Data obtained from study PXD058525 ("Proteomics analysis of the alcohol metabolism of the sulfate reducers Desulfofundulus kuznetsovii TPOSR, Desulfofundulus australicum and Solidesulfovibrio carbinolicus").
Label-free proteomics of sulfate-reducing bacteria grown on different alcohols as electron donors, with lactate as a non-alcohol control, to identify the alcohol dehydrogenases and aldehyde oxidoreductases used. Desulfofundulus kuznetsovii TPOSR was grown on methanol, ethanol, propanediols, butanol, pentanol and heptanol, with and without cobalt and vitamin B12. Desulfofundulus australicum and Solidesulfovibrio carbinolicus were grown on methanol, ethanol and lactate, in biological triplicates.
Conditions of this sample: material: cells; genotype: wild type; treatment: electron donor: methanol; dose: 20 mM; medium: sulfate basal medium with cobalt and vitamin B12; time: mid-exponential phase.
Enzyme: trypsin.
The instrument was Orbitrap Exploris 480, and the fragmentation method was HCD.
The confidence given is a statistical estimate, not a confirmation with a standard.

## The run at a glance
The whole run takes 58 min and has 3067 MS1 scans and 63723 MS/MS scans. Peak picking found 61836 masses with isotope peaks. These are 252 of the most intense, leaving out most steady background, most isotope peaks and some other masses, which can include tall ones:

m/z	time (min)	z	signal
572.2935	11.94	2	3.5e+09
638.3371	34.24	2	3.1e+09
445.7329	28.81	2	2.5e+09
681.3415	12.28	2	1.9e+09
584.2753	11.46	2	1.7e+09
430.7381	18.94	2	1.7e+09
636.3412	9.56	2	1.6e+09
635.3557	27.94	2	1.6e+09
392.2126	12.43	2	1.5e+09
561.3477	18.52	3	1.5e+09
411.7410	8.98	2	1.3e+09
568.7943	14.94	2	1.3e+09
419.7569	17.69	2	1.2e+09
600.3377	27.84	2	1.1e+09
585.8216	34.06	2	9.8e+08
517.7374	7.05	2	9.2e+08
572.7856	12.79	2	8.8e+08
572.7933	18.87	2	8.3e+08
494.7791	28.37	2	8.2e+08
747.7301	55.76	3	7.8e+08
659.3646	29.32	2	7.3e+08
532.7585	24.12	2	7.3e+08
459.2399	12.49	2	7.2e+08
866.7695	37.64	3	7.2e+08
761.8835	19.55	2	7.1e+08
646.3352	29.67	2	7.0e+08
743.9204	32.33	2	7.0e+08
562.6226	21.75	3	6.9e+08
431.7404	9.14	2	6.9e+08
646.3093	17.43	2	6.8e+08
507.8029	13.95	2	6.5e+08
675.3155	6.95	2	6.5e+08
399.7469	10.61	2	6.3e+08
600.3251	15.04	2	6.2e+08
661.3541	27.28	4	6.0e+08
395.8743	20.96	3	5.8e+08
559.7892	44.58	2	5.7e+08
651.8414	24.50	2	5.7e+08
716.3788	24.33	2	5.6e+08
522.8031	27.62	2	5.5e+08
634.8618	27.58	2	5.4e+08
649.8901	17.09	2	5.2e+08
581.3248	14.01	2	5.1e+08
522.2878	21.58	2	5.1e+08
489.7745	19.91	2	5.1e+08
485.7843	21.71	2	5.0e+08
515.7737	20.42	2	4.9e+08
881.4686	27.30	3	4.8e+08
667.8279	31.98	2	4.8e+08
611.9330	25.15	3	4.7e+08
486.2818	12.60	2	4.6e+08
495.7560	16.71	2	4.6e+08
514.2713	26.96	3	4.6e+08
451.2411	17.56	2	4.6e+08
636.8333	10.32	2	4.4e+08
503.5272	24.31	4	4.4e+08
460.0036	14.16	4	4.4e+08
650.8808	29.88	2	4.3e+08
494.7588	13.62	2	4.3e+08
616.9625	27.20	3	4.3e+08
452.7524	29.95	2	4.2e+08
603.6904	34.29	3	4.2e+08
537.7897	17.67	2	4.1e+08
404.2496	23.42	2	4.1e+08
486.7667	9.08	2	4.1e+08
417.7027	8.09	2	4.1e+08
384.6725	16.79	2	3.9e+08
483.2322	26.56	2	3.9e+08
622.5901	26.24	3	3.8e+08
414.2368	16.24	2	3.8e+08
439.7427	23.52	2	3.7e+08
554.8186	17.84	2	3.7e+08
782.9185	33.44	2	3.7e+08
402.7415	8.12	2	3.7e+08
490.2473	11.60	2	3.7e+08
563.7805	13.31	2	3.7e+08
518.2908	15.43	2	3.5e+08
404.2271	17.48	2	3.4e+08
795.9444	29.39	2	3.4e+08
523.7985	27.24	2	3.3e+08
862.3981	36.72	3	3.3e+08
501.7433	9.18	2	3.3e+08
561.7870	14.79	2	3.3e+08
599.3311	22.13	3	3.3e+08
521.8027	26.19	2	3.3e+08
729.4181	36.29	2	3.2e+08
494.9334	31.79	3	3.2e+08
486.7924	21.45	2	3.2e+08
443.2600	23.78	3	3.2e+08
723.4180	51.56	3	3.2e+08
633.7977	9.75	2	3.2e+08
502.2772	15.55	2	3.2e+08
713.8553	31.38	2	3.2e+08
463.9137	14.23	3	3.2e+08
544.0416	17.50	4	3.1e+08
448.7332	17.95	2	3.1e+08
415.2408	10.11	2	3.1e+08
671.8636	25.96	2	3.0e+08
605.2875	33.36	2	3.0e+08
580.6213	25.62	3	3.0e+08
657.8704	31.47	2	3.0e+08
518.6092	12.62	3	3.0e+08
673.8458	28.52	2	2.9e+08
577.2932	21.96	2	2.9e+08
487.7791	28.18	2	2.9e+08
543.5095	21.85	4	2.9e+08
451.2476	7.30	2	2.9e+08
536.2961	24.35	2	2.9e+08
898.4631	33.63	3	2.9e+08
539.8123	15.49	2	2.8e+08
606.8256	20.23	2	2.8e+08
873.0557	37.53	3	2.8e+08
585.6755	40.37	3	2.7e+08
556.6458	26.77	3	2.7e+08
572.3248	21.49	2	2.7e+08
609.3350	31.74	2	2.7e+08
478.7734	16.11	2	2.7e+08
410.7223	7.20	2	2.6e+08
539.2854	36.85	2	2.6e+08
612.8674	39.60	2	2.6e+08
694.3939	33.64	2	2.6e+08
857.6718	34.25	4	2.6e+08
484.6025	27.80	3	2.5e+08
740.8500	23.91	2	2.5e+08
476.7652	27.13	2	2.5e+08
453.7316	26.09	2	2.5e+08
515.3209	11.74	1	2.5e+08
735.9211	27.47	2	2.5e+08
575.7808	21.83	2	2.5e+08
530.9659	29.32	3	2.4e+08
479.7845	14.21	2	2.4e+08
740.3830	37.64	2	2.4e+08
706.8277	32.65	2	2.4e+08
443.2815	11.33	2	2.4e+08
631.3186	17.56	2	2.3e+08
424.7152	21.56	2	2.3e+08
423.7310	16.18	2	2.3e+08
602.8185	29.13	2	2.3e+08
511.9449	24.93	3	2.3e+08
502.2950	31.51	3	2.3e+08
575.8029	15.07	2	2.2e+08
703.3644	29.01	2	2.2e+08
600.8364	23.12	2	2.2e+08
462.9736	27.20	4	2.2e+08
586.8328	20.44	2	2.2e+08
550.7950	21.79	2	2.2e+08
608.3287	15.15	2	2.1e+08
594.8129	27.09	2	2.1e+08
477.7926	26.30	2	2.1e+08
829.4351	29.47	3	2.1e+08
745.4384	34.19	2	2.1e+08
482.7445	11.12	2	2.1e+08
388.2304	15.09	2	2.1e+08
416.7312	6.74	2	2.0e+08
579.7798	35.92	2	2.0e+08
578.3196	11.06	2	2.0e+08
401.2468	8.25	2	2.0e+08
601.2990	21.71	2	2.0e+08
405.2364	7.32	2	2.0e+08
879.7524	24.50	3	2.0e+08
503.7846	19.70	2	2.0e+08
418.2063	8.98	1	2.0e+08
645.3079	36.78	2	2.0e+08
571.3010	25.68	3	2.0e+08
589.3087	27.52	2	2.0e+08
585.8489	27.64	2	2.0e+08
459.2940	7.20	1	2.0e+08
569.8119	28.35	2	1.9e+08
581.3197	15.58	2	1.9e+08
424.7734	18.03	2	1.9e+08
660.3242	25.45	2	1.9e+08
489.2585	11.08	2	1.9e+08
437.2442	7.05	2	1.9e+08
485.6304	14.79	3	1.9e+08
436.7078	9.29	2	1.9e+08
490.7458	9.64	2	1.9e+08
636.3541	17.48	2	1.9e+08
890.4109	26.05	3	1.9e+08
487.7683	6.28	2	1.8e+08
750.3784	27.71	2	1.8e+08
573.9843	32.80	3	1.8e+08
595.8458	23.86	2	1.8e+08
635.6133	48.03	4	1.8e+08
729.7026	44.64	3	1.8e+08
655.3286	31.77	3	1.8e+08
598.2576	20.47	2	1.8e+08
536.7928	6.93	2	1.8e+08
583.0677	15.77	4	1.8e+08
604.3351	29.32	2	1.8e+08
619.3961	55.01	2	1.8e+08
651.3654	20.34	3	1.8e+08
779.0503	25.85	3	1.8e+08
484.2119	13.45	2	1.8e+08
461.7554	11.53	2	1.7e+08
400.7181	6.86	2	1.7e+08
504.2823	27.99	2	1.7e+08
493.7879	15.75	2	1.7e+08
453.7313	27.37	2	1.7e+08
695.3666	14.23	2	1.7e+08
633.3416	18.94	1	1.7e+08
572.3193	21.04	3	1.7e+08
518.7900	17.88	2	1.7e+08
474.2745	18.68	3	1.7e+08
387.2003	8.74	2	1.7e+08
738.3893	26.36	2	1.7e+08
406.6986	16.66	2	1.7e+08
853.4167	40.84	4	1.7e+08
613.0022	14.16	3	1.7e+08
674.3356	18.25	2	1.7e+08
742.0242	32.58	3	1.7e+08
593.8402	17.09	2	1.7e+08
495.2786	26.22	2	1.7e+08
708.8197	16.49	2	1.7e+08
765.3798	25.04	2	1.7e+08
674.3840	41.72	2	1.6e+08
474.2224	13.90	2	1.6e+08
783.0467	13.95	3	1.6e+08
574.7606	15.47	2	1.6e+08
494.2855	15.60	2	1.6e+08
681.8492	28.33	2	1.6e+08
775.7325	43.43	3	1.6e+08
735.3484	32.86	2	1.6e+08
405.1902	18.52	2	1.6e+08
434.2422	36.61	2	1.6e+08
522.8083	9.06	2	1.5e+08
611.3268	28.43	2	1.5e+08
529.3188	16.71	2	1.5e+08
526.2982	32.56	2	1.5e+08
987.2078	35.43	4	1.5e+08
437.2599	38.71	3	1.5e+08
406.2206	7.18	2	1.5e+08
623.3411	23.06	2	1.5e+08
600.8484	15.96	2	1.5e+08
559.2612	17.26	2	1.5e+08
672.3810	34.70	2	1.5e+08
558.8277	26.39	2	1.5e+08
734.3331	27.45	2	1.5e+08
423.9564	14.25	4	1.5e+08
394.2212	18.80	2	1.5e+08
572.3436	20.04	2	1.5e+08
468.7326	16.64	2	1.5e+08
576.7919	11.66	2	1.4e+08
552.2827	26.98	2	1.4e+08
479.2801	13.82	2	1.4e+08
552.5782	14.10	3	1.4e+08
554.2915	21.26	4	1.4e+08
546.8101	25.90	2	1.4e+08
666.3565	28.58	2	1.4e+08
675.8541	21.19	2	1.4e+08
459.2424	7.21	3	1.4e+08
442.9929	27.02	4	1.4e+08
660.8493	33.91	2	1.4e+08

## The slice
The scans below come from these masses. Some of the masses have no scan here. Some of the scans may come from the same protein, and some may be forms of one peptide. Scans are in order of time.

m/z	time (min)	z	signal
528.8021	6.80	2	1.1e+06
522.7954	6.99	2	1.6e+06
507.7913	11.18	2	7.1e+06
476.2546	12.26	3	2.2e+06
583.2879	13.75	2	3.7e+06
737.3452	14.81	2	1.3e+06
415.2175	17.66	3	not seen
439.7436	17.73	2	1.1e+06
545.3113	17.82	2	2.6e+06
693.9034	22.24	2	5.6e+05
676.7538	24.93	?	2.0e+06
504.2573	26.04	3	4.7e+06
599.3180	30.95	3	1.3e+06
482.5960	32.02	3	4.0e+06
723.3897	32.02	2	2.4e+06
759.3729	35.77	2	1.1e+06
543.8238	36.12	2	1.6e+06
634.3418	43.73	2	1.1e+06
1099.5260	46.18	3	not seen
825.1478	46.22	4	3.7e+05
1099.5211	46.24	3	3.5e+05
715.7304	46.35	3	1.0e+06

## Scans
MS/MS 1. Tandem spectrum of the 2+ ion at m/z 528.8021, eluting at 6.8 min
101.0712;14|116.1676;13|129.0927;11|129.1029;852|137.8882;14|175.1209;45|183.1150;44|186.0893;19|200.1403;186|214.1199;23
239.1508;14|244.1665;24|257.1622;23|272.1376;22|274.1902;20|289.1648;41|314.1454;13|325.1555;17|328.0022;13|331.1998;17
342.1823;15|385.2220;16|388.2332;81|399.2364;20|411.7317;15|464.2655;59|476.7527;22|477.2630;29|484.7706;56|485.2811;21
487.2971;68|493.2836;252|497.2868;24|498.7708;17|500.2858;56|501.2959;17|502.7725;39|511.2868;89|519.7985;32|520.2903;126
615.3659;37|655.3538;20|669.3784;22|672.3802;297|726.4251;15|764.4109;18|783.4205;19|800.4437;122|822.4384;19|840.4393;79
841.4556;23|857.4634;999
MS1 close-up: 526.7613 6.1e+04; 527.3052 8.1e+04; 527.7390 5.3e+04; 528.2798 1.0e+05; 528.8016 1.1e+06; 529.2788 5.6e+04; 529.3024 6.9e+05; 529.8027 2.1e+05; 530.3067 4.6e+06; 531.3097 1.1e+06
Likeliest peptide: AKGQGQVVNR
Chance of being right: 99%
Protein: ATPase (C3Y92_05965, A0A4P6HI36, Solidesulfovibrio carbinolicus)
Fragment assignments:
101.0712 → Q immonium
175.1209 → y1
183.1150 → b2-NH3
186.0893 → internal-GQ
200.1403 → b2
214.1199 → internal-VN
239.1508 → b3-H2O
257.1622 → b3
272.1376 → y2-NH3
289.1648 → y2
314.1454 → internal-QGQ
385.2220 → b4
388.2332 → y3
484.7706 → y9-NH3++
487.2971 → y4
493.2836 → y9++
519.7985 → precursor-H2O++
520.2903 → precursor-NH3++
615.3659 → y5
655.3538 → y6-NH3
669.3784 → b7
672.3802 → y6
783.4205 → y7-NH3
800.4437 → y7
840.4393 → y8-NH3
857.4634 → y8

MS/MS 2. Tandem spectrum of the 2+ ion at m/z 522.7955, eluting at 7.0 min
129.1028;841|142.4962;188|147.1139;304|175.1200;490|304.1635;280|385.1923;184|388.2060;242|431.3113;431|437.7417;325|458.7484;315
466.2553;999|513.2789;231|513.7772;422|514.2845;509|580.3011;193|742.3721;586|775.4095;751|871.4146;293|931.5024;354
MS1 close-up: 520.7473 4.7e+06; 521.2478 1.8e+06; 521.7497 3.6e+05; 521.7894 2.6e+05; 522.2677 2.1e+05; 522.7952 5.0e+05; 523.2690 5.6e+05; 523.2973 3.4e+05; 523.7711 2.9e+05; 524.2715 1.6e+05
Likeliest peptide: LGVNDDKRK
Chance of being right: 95%
Protein: ATPase (C3Y92_05965, A0A4P6HI36, Solidesulfovibrio carbinolicus)
Fragment assignments:
129.1028 → y1-H2O
147.1139 → y1
388.2060 → y6++
431.3113 → y3
437.7417 → y7++
466.2553 → y8++
514.2845 → precursor-NH3++
742.3721 → b7
775.4095 → y6
931.5024 → y8

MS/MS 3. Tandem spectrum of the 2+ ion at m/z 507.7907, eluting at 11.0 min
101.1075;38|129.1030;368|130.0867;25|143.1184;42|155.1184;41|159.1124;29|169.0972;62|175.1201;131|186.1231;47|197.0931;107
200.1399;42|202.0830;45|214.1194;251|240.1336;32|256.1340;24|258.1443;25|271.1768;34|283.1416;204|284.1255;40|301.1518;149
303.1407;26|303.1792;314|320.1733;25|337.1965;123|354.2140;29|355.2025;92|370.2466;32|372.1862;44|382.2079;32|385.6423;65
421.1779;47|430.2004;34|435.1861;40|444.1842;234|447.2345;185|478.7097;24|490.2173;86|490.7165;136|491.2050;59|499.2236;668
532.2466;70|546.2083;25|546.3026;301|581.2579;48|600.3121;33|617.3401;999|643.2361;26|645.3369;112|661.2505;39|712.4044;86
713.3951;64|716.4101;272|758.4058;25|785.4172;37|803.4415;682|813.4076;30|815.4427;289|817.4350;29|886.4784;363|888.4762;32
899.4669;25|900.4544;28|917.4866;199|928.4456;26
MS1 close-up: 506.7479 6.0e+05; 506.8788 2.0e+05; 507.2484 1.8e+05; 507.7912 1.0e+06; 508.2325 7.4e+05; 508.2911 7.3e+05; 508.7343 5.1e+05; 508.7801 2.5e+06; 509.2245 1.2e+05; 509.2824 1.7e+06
Likeliest peptide: KAGLLNDQR
Chance of being right: 99%
Protein: ATPase (C3Y92_05965, A0A4P6HI36, Solidesulfovibrio carbinolicus)
Fragment assignments:
101.1075 → a1
175.1201 → y1
200.1399 → b2
240.1336 → b3-NH3
303.1792 → y2
370.2466 → b4
532.2466 → y4
645.3369 → y5
712.4044 → b7
815.4427 → y7
886.4784 → y8
Likely co-fragmented peptide: VNSVAVNASR, 2+, precursor 508.78. Ions: b2 214.1194, b3 301.1518, y4 447.2345, y5 546.3026, y6 617.3401, y7 716.4101, y8 803.4415, y9 917.4866

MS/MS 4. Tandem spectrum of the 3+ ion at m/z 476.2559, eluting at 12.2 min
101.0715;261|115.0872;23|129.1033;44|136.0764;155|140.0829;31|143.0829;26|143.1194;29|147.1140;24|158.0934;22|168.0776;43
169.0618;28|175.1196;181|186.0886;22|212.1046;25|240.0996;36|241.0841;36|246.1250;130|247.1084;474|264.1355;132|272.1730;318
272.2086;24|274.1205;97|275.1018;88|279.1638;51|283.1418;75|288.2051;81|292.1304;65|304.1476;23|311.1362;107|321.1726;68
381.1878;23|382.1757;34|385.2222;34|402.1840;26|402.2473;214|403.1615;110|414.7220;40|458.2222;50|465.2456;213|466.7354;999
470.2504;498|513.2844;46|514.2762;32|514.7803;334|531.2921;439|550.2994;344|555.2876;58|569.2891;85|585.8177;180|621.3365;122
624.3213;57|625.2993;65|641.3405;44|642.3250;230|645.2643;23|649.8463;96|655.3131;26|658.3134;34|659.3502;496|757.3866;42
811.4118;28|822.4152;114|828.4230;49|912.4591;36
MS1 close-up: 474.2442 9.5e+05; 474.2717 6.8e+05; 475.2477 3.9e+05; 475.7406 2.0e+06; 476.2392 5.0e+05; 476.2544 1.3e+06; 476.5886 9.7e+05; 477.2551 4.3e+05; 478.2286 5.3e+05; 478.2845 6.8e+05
Likeliest peptide: QGAAAVTGVDREPR
Chance of being right: 99%
Protein: Methyltransferase domain-containing protein (C3Y92_10230, A0A4V0YQV1, Solidesulfovibrio carbinolicus)
Fragment assignments:
101.0715 → a1
115.0872 → internal-AA-CO
143.0829 → internal-AA
158.0934 → a2
168.0776 → b2-H2O
169.0618 → b2-NH3
175.1196 → y1
186.0886 → b2
240.0996 → b3-NH3
272.1730 → y2
279.1638 → y4++
311.1362 → b4-NH3
381.1878 → b5-H2O
382.1757 → b5-NH3
414.7220 → y7++
465.2456 → y8++
470.2504 → precursor-H2O+++
514.7803 → y9++
550.2994 → y10++
569.2891 → b12-H2O++
585.8177 → y11++
621.3365 → y12++
641.3405 → y13-NH3++
649.8463 → y13++
655.3131 → y5-NH3
811.4118 → y7-NH3
912.4591 → y8-NH3
Likely co-fragmented peptide: QYQENLR, 2+, precursor 475.74. Ions: y2 288.2051, b2 292.1304, y3 402.2473, y4 531.2921, y5 659.3502, y6 822.4152

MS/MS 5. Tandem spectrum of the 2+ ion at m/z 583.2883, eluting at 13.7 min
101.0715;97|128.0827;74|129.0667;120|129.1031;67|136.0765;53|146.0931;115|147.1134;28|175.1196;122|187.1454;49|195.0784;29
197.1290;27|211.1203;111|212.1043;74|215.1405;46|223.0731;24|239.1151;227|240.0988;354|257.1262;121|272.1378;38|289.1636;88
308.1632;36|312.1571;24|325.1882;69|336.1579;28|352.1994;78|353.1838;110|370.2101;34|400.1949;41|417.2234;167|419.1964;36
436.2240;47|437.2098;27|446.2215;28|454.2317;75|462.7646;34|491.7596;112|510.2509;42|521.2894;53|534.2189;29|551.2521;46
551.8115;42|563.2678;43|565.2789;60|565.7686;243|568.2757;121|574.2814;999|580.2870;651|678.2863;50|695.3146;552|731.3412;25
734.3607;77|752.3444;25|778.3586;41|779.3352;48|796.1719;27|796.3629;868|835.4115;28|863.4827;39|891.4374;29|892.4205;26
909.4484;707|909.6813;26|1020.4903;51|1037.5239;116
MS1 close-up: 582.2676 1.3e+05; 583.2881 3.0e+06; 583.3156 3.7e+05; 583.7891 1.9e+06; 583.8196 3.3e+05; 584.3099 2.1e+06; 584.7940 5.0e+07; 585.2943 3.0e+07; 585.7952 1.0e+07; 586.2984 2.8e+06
Likeliest peptide: QQLTDYQNR
Chance of being right: 99%
Protein: ATPase (C3Y92_05965, A0A4P6HI36, Solidesulfovibrio carbinolicus)
Fragment assignments:
101.0715 → a1
136.0765 → Y immonium
175.1196 → y1
187.1454 → internal-LT-CO
197.1290 → internal-LT-H2O
215.1405 → internal-LT
239.1151 → b2-H2O
240.0988 → b2-NH3
257.1262 → b2
272.1378 → y2-NH3
289.1636 → y2
352.1994 → b3-H2O
353.1838 → b3-NH3
370.2101 → b3
400.1949 → y3-NH3
417.2234 → y3
446.2215 → y7-H2O++
454.2317 → b4-NH3
510.2509 → y8-H2O++
568.2757 → b5-H2O
574.2814 → precursor-H2O++
580.2870 → y4
678.2863 → y5-NH3
695.3146 → y5
731.3412 → b6-H2O
778.3586 → y6-H2O
779.3352 → y6-NH3
796.3629 → y6
891.4374 → y7-H2O
892.4205 → y7-NH3
909.4484 → y7

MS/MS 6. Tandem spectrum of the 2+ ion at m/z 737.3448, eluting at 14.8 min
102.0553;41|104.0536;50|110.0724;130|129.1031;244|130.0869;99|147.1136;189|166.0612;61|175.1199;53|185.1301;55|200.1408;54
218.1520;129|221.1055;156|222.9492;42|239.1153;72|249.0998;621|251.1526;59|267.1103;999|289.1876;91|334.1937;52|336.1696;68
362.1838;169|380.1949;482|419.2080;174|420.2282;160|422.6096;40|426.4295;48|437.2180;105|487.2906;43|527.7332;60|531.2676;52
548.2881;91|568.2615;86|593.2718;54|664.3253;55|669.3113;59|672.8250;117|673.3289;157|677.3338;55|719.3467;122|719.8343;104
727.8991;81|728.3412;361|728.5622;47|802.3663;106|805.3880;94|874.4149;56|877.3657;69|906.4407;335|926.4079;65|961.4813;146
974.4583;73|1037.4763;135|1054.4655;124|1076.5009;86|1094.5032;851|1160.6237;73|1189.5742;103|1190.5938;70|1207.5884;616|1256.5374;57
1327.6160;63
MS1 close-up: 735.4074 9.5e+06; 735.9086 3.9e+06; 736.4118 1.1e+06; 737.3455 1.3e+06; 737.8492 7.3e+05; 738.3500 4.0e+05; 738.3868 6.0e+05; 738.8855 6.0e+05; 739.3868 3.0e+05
Likeliest peptide: EHLGMTQEQMAAK
Chance of being right: 90%
Protein: Transcriptional regulator (C3Y92_02185, A0A4V0YQF4, Solidesulfovibrio carbinolicus)
Fragment assignments:
102.0553 → a1
104.0536 → M immonium
110.0724 → H immonium
129.1031 → y1-H2O
130.0869 → y1-NH3
147.1136 → y1
200.1408 → y2-H2O
218.1520 → y2
239.1153 → a2
249.0998 → b2-H2O
251.1526 → internal-HL
267.1103 → b2
289.1876 → y3
362.1838 → b3-H2O
380.1949 → b3
419.2080 → b4-H2O
420.2282 → y4
437.2180 → b4
527.7332 → b9++
531.2676 → y5-NH3
548.2881 → y5
568.2615 → b5
664.3253 → y12-NH3++
669.3113 → b6
672.8250 → y12++
673.3289 → y12++ 13C
677.3338 → y6
728.3412 → precursor-H2O++
805.3880 → y7
906.4407 → y8
926.4079 → b8
1037.4763 → y9
1054.4655 → b9
1076.5009 → y10-H2O
1094.5032 → y10
1189.5742 → y11-H2O
1207.5884 → y11
1256.5374 → b11
1327.6160 → y12-NH3

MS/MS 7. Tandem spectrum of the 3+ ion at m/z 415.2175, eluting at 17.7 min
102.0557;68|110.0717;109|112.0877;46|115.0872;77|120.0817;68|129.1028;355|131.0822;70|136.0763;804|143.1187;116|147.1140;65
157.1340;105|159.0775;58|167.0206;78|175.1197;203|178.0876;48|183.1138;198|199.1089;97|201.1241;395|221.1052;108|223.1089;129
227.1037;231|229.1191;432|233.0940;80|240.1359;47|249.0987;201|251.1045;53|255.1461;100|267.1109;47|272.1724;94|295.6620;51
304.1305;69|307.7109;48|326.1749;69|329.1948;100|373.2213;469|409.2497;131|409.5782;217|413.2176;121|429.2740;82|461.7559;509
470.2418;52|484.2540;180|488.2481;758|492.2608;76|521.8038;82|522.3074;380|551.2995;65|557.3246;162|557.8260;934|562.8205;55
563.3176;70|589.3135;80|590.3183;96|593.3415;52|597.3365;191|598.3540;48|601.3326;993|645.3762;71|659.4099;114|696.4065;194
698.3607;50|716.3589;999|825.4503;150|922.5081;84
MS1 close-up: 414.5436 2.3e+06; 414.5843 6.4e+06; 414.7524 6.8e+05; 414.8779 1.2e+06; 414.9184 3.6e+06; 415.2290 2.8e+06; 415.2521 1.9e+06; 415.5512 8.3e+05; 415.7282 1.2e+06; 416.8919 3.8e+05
Likeliest peptide: YSAPEVLAHEK
Chance of being right: 99%
Protein: ATPase (C3Y92_05965, A0A4P6HI36, Solidesulfovibrio carbinolicus)
Fragment assignments:
102.0557 → E immonium
110.0717 → H immonium
129.1028 → y1-H2O
136.0763 → Y immonium
147.1140 → y1
223.1089 → a2
233.0940 → b2-H2O
251.1045 → b2
304.1305 → b3-H2O
326.1749 → internal-PEV
413.2176 → y3
461.7559 → y8++
484.2540 → y4
597.3365 → y5
696.4065 → y6
825.4503 → y7
922.5081 → y8

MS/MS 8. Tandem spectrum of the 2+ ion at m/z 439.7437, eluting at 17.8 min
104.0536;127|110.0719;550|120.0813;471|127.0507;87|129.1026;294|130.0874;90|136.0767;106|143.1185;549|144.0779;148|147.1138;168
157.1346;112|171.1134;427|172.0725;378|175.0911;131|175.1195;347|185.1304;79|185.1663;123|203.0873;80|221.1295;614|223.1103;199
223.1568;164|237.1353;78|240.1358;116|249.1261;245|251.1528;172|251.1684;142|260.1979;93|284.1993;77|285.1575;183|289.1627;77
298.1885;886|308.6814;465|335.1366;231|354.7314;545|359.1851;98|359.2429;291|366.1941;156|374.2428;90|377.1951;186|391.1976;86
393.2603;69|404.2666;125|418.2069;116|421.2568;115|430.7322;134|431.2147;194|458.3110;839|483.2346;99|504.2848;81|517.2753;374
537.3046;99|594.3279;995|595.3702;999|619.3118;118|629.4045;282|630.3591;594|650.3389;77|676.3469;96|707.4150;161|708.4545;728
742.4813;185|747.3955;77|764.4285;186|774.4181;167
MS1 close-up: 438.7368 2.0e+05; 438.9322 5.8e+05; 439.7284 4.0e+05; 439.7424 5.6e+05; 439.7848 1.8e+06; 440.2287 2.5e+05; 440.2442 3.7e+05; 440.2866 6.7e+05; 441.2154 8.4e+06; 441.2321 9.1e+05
Likeliest peptide: TFIVENR
Chance of being right: 95%
Protein: Methyltransferase domain-containing protein (C3Y92_10230, A0A4V0YQV1, Solidesulfovibrio carbinolicus)
Fragment assignments:
120.0813 → F immonium
175.1195 → y1
221.1295 → a2
249.1261 → b2
289.1627 → y2
418.2069 → y3
430.7322 → precursor-H2O++
517.2753 → y4
630.3591 → y5
Likely co-fragmented peptide: AVLHVALR, 2+, precursor 439.78. Ions: b2 171.1134, b3 284.1993, y3 359.2429, b4 421.2568, y4 458.3110, y5 595.3702, y6 708.4545

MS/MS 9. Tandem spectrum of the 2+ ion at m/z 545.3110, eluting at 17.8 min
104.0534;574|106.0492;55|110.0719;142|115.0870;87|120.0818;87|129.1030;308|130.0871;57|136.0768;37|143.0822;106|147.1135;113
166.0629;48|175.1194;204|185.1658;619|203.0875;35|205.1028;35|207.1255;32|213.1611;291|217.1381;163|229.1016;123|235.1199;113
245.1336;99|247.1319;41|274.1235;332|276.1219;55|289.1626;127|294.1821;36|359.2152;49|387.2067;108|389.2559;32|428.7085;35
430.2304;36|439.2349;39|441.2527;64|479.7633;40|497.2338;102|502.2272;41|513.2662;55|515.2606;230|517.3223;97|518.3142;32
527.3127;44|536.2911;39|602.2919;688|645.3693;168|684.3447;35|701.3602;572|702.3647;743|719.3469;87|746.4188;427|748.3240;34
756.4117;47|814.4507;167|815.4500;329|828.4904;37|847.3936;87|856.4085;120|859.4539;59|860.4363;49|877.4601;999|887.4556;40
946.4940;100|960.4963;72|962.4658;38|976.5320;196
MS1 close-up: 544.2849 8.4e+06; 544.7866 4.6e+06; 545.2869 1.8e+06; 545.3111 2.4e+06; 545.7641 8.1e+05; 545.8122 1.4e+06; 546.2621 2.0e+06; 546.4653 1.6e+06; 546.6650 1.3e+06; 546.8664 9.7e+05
Likeliest peptide: IVMTQQTLR
Chance of being right: 99%
Protein: ATPase (C3Y92_05965, A0A4P6HI36, Solidesulfovibrio carbinolicus)
Fragment assignments:
104.0534 → M immonium
175.1194 → y1
185.1658 → a2
213.1611 → b2
389.2559 → y3
430.2304 → y7-H2O++
439.2349 → y7++
479.7633 → y8-H2O++
645.3693 → y5
684.3447 → b6-NH3
701.3602 → b6
746.4188 → y6
859.4539 → y7-H2O
860.4363 → y7-NH3
877.4601 → y7
976.5320 → y8
Likely co-fragmented peptide: AAMLVSPENR, 2+, precursor 544.29. Ions: b2 143.0822, b3 274.1235, y2 289.1626, b4 387.2067, y4 515.2606, y5 602.2919, y7 814.4507

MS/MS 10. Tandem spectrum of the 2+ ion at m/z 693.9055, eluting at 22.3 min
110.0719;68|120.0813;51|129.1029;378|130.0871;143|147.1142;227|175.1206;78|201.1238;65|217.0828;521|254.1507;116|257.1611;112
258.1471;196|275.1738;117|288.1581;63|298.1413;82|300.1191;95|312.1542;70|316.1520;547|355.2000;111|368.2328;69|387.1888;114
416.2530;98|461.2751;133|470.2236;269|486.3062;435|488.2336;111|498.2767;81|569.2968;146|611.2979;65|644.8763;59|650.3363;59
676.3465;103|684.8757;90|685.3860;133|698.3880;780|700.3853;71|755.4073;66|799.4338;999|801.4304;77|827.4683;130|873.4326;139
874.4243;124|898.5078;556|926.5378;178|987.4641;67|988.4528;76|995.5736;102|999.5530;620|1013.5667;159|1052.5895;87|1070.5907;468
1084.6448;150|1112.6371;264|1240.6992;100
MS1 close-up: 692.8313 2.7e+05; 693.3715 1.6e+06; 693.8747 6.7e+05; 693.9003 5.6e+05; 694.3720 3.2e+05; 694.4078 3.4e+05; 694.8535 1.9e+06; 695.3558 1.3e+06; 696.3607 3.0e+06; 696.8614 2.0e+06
Likeliest peptide: LSDRELIVSVQK
Chance of being right: 99%
Protein: Methyltransferase domain-containing protein (C3Y92_10230, A0A4V0YQV1, Solidesulfovibrio carbinolicus)
Fragment assignments:
129.1029 → y1-H2O
130.0871 → y1-NH3
147.1142 → y1
201.1238 → b2
257.1611 → y2-H2O
258.1471 → y2-NH3
275.1738 → y2
288.1581 → a3
298.1413 → b3-H2O
316.1520 → b3
461.2751 → y4
685.3860 → precursor-NH3++
827.4683 → b7
926.5378 → b8
1013.5667 → b9
1084.6448 → a10
1112.6371 → b10
1240.6992 → b11

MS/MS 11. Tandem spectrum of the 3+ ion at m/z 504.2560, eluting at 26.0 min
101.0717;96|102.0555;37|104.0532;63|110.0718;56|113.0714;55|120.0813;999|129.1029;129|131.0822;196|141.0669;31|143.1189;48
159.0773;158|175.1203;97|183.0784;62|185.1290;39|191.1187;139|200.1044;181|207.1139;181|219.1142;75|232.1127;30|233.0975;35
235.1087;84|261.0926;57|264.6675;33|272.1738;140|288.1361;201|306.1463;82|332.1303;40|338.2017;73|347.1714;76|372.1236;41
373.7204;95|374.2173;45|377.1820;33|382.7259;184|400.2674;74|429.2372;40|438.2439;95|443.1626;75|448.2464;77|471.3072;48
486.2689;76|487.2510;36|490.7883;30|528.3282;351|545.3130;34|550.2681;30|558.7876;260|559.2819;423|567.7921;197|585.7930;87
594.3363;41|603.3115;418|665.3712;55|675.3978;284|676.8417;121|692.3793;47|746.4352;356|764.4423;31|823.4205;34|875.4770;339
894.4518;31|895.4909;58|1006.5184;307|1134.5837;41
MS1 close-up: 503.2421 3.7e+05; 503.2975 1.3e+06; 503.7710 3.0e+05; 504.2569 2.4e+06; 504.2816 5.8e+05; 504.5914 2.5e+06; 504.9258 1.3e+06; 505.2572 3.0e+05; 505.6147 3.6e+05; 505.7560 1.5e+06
Likeliest peptide: ASFAQMEAFGAKPR
Chance of being right: 99%
Protein: Transcriptional regulator (C3Y92_02185, A0A4V0YQF4, Solidesulfovibrio carbinolicus)
Fragment assignments:
101.0717 → Q immonium
102.0555 → E immonium
104.0532 → M immonium
120.0813 → F immonium
131.0822 → a2
141.0669 → b2-H2O
159.0773 → b2
175.1203 → y1
191.1187 → internal-FA-CO
200.1044 → internal-AQ
207.1139 → internal-SF-CO
219.1142 → internal-FA
233.0975 → internal-ME-CO
235.1087 → internal-SF
261.0926 → internal-ME
264.6675 → y5++
272.1738 → y2
288.1361 → b3-H2O
306.1463 → b3
332.1303 → internal-MEA
338.2017 → y6++
347.1714 → internal-FAQ
373.7204 → y7++
377.1820 → b4
400.2674 → y3
429.2372 → y8-H2O++
438.2439 → y8++
471.3072 → y4
528.3282 → y5
558.7876 → y10-H2O++
559.2819 → y10-NH3++
567.7921 → y10++
603.3115 → y11++
675.3978 → y6
676.8417 → y12++
746.4352 → y7
875.4770 → y8
1006.5184 → y9
1134.5837 → y10

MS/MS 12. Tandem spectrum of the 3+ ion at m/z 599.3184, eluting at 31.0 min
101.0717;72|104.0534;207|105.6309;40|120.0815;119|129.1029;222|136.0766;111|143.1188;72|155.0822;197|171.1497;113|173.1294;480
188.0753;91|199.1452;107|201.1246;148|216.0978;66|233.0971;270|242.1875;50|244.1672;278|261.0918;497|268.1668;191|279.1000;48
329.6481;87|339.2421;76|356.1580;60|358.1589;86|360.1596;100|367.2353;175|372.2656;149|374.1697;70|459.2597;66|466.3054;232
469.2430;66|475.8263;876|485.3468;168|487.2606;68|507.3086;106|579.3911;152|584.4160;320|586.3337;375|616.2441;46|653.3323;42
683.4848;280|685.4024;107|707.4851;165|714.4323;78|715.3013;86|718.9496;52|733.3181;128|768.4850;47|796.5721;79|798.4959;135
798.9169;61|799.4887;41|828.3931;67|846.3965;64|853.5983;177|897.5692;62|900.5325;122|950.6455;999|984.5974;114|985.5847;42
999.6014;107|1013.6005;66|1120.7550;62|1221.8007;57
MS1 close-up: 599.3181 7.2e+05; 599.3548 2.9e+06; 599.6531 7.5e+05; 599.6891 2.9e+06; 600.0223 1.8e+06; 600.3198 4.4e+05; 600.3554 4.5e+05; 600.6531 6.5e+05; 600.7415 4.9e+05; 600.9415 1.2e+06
Likeliest peptide: TVYDADFSVLVPGKER
Chance of being right: 90%
Protein: Methyltransferase domain-containing protein (C3Y92_10230, A0A4V0YQV1, Solidesulfovibrio carbinolicus)
Fragment assignments:
120.0815 → F immonium
136.0766 → Y immonium
173.1294 → a2
201.1246 → b2
586.3337 → y5
685.4024 → y6
798.4959 → y7
897.5692 → y8
984.5974 → y9
Likely co-fragmented peptide: MEVSQTGIPGLVVIKPK, 3+, precursor 599.35. Ions: y2 244.1672, b2 261.0918, b3 360.1596, y3 372.2656, y4 485.3468, y5 584.4160, y6 683.4848, y7 796.5721, y8 853.5983, y9 950.6455, y11 1120.7550, y12 1221.8007

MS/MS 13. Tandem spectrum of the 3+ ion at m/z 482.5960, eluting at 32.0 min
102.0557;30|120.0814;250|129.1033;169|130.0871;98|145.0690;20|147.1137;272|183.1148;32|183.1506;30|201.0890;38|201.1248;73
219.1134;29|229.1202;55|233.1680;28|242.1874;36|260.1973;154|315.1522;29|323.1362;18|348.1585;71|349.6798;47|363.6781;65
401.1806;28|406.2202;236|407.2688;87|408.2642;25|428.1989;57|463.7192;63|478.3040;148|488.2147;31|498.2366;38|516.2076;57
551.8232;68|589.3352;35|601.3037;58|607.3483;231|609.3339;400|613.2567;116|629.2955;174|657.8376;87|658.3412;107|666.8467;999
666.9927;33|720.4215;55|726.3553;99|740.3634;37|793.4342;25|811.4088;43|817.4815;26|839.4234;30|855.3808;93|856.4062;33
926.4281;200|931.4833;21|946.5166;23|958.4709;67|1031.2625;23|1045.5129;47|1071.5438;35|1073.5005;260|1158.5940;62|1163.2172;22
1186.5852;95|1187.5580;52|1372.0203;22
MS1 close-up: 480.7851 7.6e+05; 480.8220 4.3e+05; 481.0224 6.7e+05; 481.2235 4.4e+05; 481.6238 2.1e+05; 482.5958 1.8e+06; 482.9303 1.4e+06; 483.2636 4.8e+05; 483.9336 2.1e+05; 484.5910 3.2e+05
Likeliest peptide: IDDREPLEAFIK
Chance of being right: 99%
Protein: ATPase (C3Y92_05965, A0A4P6HI36, Solidesulfovibrio carbinolicus)
Fragment assignments:
102.0557 → E immonium
120.0814 → F immonium
129.1033 → y1-H2O
130.0871 → y1-NH3
147.1137 → y1
201.0890 → internal-EA
201.1248 → a2
219.1134 → internal-AF
229.1202 → b2
242.1874 → y2-H2O
260.1973 → y2
315.1522 → b5++
348.1585 → internal-EAF
363.6781 → b6++
401.1806 → internal-DRE
407.2688 → y3
478.3040 → y4
498.2366 → internal-DREP
516.2076 → internal-DDRE
551.8232 → y9++
589.3352 → y5-H2O
607.3483 → y5
609.3339 → y10++
629.2955 → b5
657.8376 → y11-H2O++
658.3412 → y11-NH3++
666.8467 → y11++
720.4215 → y6
726.3553 → b6
817.4815 → y7
839.4234 → b7
946.5166 → y8
1158.5940 → a10
1186.5852 → b10

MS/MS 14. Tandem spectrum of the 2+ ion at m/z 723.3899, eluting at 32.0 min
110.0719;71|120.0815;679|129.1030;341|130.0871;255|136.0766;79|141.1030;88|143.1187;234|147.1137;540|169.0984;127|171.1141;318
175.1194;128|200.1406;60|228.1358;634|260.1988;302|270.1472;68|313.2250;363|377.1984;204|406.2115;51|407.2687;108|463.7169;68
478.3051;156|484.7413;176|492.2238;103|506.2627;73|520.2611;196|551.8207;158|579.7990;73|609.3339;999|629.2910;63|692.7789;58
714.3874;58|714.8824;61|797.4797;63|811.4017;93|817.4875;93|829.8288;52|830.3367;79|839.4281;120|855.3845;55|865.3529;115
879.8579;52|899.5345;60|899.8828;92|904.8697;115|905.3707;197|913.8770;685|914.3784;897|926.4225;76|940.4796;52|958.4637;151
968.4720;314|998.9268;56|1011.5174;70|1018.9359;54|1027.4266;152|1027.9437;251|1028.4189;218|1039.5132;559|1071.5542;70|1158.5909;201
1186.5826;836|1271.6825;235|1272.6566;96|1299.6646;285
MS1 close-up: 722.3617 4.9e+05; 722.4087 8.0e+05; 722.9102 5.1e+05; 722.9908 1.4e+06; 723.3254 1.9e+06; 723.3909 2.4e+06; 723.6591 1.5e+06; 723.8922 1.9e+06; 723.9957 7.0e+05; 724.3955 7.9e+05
Same neutral mass as scan 13, in a different charge state and at about the same time. Recurring here: scan 13's b10, y1, y2, y3, y4, y7, y9++ and y10++.
Likeliest peptide: IDDREPLEAFIK
Chance of being right: 99%
Protein: ATPase (C3Y92_05965, A0A4P6HI36, Solidesulfovibrio carbinolicus)
Fragment assignments:
120.0815 → F immonium
129.1030 → y1-H2O
130.0871 → y1-NH3
147.1137 → y1
260.1988 → y2
407.2687 → y3
478.3051 → y4
484.7413 → b8++
520.2611 → b9++
551.8207 → y9++
609.3339 → y10++
629.2910 → b5
714.3874 → precursor-H2O++
714.8824 → precursor-NH3++
817.4875 → y7
839.4281 → b7
940.4796 → a8
968.4720 → b8
1011.5174 → a9
1039.5132 → b9
1158.5909 → a10
1186.5826 → b10
1299.6646 → b11

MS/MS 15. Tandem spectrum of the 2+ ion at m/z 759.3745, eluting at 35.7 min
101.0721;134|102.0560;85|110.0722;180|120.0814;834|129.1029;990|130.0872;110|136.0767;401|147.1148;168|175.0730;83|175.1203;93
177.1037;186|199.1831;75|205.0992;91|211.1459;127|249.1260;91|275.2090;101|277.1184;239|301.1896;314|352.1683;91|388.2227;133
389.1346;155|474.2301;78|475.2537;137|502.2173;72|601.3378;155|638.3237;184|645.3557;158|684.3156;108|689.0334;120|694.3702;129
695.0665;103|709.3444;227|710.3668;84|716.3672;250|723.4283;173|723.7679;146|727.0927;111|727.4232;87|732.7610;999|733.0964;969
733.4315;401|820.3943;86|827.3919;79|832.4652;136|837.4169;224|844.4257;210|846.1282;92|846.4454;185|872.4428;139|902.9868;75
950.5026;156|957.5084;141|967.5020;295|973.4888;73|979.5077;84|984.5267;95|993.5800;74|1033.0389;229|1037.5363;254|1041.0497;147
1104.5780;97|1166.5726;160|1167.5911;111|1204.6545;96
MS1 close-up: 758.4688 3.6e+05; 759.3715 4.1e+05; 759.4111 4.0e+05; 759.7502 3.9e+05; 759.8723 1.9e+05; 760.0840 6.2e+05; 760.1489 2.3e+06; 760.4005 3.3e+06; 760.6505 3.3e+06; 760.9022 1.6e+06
Likeliest peptide: GFFESLQAYSSPGK
Chance of being right: 99%
Protein: ATPase (C3Y92_05965, A0A4P6HI36, Solidesulfovibrio carbinolicus)
Fragment assignments:
101.0721 → Q immonium
102.0560 → E immonium
120.0814 → F immonium
129.1029 → y1-H2O
130.0872 → y1-NH3
136.0767 → Y immonium
147.1148 → y1
177.1037 → a2
205.0992 → b2
301.1896 → y3
352.1683 → b3
388.2227 → y4
475.2537 → y5
638.3237 → y6
820.3943 → y8-NH3
837.4169 → y8
950.5026 → y9
1037.5363 → y10
1166.5726 → y11

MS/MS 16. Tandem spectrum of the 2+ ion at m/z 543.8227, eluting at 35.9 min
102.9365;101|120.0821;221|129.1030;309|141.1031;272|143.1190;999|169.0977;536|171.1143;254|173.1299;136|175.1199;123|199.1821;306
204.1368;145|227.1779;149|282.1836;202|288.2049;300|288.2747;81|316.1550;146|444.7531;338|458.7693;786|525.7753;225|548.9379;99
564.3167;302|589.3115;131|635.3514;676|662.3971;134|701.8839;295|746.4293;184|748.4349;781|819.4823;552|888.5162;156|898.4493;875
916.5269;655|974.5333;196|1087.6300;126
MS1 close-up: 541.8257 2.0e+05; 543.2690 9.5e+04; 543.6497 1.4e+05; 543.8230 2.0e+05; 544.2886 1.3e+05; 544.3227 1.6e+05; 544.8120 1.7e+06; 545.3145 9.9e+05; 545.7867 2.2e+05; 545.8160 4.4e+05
Likeliest peptide: VAPALAFLER
Chance of being right: 99%
Protein: Methyltransferase domain-containing protein (C3Y92_10230, A0A4V0YQV1, Solidesulfovibrio carbinolicus)
Fragment assignments:
120.0821 → F immonium
141.1031 → internal-AP-CO
143.1190 → a2
169.0977 → internal-AP
171.1143 → b2
175.1199 → y1
282.1836 → internal-PAL
458.7693 → y8++
564.3167 → y4
635.3514 → y5
748.4349 → y6
819.4823 → y7
916.5269 → y8

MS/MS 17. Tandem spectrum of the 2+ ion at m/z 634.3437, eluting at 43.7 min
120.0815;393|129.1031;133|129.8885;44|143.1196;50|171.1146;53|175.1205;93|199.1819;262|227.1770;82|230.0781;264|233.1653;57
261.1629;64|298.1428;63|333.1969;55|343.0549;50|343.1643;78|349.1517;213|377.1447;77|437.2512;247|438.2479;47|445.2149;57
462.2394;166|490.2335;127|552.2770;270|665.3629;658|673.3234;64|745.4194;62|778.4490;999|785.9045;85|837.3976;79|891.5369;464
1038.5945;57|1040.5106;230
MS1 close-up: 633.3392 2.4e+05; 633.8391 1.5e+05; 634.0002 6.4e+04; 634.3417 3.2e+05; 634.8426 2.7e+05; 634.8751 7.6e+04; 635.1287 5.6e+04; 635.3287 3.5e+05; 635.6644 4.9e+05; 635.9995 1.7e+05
Likeliest peptide: GGDFLLLDYVR
Chance of being right: 99%
Protein: Methyltransferase domain-containing protein (C3Y92_10230, A0A4V0YQV1, Solidesulfovibrio carbinolicus)
Fragment assignments:
120.0815 → F immonium
175.1205 → y1
199.1819 → internal-LL-CO
227.1770 → internal-LL
230.0781 → b3
233.1653 → internal-FL-CO
261.1629 → internal-FL
349.1517 → a4
377.1447 → b4
437.2512 → y3
462.2394 → a5
490.2335 → b5
552.2770 → y4
665.3629 → y5
778.4490 → y6
891.5369 → y7
1038.5945 → y8

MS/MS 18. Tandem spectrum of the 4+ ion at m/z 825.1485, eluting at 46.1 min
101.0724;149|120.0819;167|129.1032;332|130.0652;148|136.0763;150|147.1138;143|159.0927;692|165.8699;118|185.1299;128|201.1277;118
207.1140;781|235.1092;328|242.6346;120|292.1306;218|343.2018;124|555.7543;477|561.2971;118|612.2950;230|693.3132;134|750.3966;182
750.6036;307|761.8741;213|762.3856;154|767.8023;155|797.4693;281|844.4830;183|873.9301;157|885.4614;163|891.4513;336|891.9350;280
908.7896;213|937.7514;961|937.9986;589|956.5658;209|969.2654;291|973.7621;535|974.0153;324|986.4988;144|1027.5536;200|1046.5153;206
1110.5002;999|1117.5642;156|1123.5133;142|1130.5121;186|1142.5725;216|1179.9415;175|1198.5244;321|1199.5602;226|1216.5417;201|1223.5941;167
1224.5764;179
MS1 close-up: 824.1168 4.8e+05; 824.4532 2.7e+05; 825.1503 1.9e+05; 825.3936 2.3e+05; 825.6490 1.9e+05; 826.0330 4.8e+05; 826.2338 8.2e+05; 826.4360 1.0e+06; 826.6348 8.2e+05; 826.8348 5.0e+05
Likeliest peptide: EFIMDHSPTASWLSTAEAVLPADHDWVDR selected as M+1
Chance of being right: 60%
Protein: ATPase (C3Y92_05965, A0A4P6HI36, Solidesulfovibrio carbinolicus), if the peptide is right
Fragment assignments:
120.0819 → F immonium
159.0927 → W immonium
555.7543 → y9++
612.2950 → y10++
761.8741 → y13++
891.4513 → y16++
1110.5002 → y9
1142.5725 → b21++
1198.5244 → b11-H2O
1216.5417 → b11
1223.5941 → y10

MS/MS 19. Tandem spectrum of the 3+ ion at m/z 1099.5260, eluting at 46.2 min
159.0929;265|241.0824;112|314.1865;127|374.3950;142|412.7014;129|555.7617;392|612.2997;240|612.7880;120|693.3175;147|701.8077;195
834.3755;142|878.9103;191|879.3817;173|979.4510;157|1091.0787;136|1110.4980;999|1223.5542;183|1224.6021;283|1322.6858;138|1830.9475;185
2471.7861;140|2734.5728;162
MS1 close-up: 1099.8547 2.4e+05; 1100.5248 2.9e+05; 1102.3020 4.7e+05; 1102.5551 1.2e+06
Likeliest peptide: EFIMDHSPTASWLSTAEAVLPADHDWVDR
Chance of being right: 60%
Protein: ATPase (C3Y92_05965, A0A4P6HI36, Solidesulfovibrio carbinolicus), if the peptide is right
Fragment assignments:
159.0929 → W immonium
555.7617 → y9++
612.2997 → y10++
701.8077 → b12++
878.9103 → b16-H2O++
1110.4980 → y9

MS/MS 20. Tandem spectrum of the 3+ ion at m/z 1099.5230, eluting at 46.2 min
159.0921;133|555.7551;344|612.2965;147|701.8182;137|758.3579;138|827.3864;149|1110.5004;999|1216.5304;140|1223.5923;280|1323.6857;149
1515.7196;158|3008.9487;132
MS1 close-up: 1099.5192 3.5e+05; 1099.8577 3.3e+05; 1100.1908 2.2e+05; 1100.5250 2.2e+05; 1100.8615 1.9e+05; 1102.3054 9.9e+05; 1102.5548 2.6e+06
Likeliest peptide: EFIMDHSPTASWLSTAEAVLPADHDWVDR
Chance of being right: 60%
Protein: ATPase (C3Y92_05965, A0A4P6HI36, Solidesulfovibrio carbinolicus), if the peptide is right
Fragment assignments:
159.0921 → W immonium
555.7551 → y9++
612.2965 → y10++
701.8182 → b12++
758.3579 → b13++
827.3864 → y6
1110.5004 → y9
1216.5304 → b11
1223.5923 → y10
1515.7196 → b13

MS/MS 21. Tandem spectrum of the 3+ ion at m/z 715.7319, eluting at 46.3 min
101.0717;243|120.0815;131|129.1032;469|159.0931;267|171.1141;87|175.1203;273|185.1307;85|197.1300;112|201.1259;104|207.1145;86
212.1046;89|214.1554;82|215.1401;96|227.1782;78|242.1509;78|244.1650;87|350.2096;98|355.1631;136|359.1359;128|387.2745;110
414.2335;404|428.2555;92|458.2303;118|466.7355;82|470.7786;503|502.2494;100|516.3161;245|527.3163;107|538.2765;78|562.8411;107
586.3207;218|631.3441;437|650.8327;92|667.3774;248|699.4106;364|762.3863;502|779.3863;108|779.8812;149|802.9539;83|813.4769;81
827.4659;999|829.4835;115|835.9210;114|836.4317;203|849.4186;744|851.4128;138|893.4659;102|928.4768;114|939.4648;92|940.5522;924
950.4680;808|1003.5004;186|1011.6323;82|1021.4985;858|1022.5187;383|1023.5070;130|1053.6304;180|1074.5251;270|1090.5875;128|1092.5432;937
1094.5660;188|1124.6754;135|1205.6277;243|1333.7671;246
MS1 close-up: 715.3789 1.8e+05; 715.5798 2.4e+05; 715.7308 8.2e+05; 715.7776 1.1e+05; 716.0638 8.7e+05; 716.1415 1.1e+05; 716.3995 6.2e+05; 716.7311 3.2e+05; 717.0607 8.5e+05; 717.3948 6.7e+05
Likeliest peptide: KIDATGLQLLAATSMDELVR
Chance of being right: 99%
Protein: ATPase (C3Y92_05965, A0A4P6HI36, Solidesulfovibrio carbinolicus)
Fragment assignments:
101.0717 → Q immonium
171.1141 → internal-GL
175.1203 → y1
185.1307 → internal-LA
214.1554 → internal-LQ-CO
227.1782 → internal-LL
242.1509 → internal-LQ
350.2096 → b7++
387.2745 → y3
414.2335 → b8++
428.2555 → b4
466.7355 → y8-H2O++
470.7786 → b9++
502.2494 → y9-H2O++
516.3161 → y4
527.3163 → b10++
562.8411 → b11++
586.3207 → b6
631.3441 → y5
699.4106 → b7
762.3863 → y6
827.4659 → b8
849.4186 → y7
940.5522 → b9
950.4680 → y8
1003.5004 → y9-H2O
1021.4985 → y9
1053.6304 → b10
1074.5251 → y10-H2O
1092.5432 → y10
1124.6754 → b11
1205.6277 → y11

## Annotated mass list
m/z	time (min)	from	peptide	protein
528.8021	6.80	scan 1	AKGQGQVVNR	ATPase (A0A4P6HI36)
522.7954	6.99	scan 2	LGVNDDKRK	ATPase (A0A4P6HI36)
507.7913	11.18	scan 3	KAGLLNDQR	ATPase (A0A4P6HI36)
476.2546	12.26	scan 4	QGAAAVTGVDREPR	Methyltransferase domain-containing protein (A0A4V0YQV1)
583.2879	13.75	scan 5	QQLTDYQNR	ATPase (A0A4P6HI36)
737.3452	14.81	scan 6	EHLGMTQEQMAAK	Transcriptional regulator (A0A4V0YQF4)
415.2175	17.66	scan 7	YSAPEVLAHEK	ATPase (A0A4P6HI36)
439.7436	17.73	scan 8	TFIVENR	Methyltransferase domain-containing protein (A0A4V0YQV1)
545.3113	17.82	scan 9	IVMTQQTLR	ATPase (A0A4P6HI36)
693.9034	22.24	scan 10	LSDRELIVSVQK	Methyltransferase domain-containing protein (A0A4V0YQV1)
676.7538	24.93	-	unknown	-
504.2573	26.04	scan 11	ASFAQMEAFGAKPR	Transcriptional regulator (A0A4V0YQF4)
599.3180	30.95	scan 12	TVYDADFSVLVPGKER	Methyltransferase domain-containing protein (A0A4V0YQV1)
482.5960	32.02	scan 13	IDDREPLEAFIK	ATPase (A0A4P6HI36)
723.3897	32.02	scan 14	IDDREPLEAFIK	ATPase (A0A4P6HI36)
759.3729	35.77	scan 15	GFFESLQAYSSPGK	ATPase (A0A4P6HI36)
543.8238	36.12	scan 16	VAPALAFLER	Methyltransferase domain-containing protein (A0A4V0YQV1)
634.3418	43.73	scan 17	GGDFLLLDYVR	Methyltransferase domain-containing protein (A0A4V0YQV1)
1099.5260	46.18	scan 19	EFIMDHSPTASWLSTAEAVLPADHDWVDR (uncertain)	ATPase (A0A4P6HI36), if the peptide is right
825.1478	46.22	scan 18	EFIMDHSPTASWLSTAEAVLPADHDWVDR selected as M+1 (uncertain)	ATPase (A0A4P6HI36), if the peptide is right
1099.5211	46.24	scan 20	EFIMDHSPTASWLSTAEAVLPADHDWVDR (uncertain)	ATPase (A0A4P6HI36), if the peptide is right
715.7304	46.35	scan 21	KIDATGLQLLAATSMDELVR	ATPase (A0A4P6HI36)

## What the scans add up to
- Scans 1, 2, 3, 5, 7, 9, 13, 14, 15 and 21: 9 peptides of ATPase (C3Y92_05965, A0A4P6HI36, Solidesulfovibrio carbinolicus). These scans cover residues 756-765, 811-830, 884-892, 920-933, 939-949, 1041-1057, 1073-1081 and 1158-1169 of its 1243 residues. Scans 18, 19 and 20 may belong here too.
- Scans 4, 8, 10, 12, 16 and 17: 6 peptides of Methyltransferase domain-containing protein (C3Y92_10230, A0A4V0YQV1, Solidesulfovibrio carbinolicus). These scans cover residues 21-36, 72-85, 133-161 and 187-197 of its 231 residues.
- Scans 6 and 11: 2 peptides of Transcriptional regulator (C3Y92_02185, A0A4V0YQF4, Solidesulfovibrio carbinolicus). These scans cover residues 60-72 and 78-91 of its 111 residues.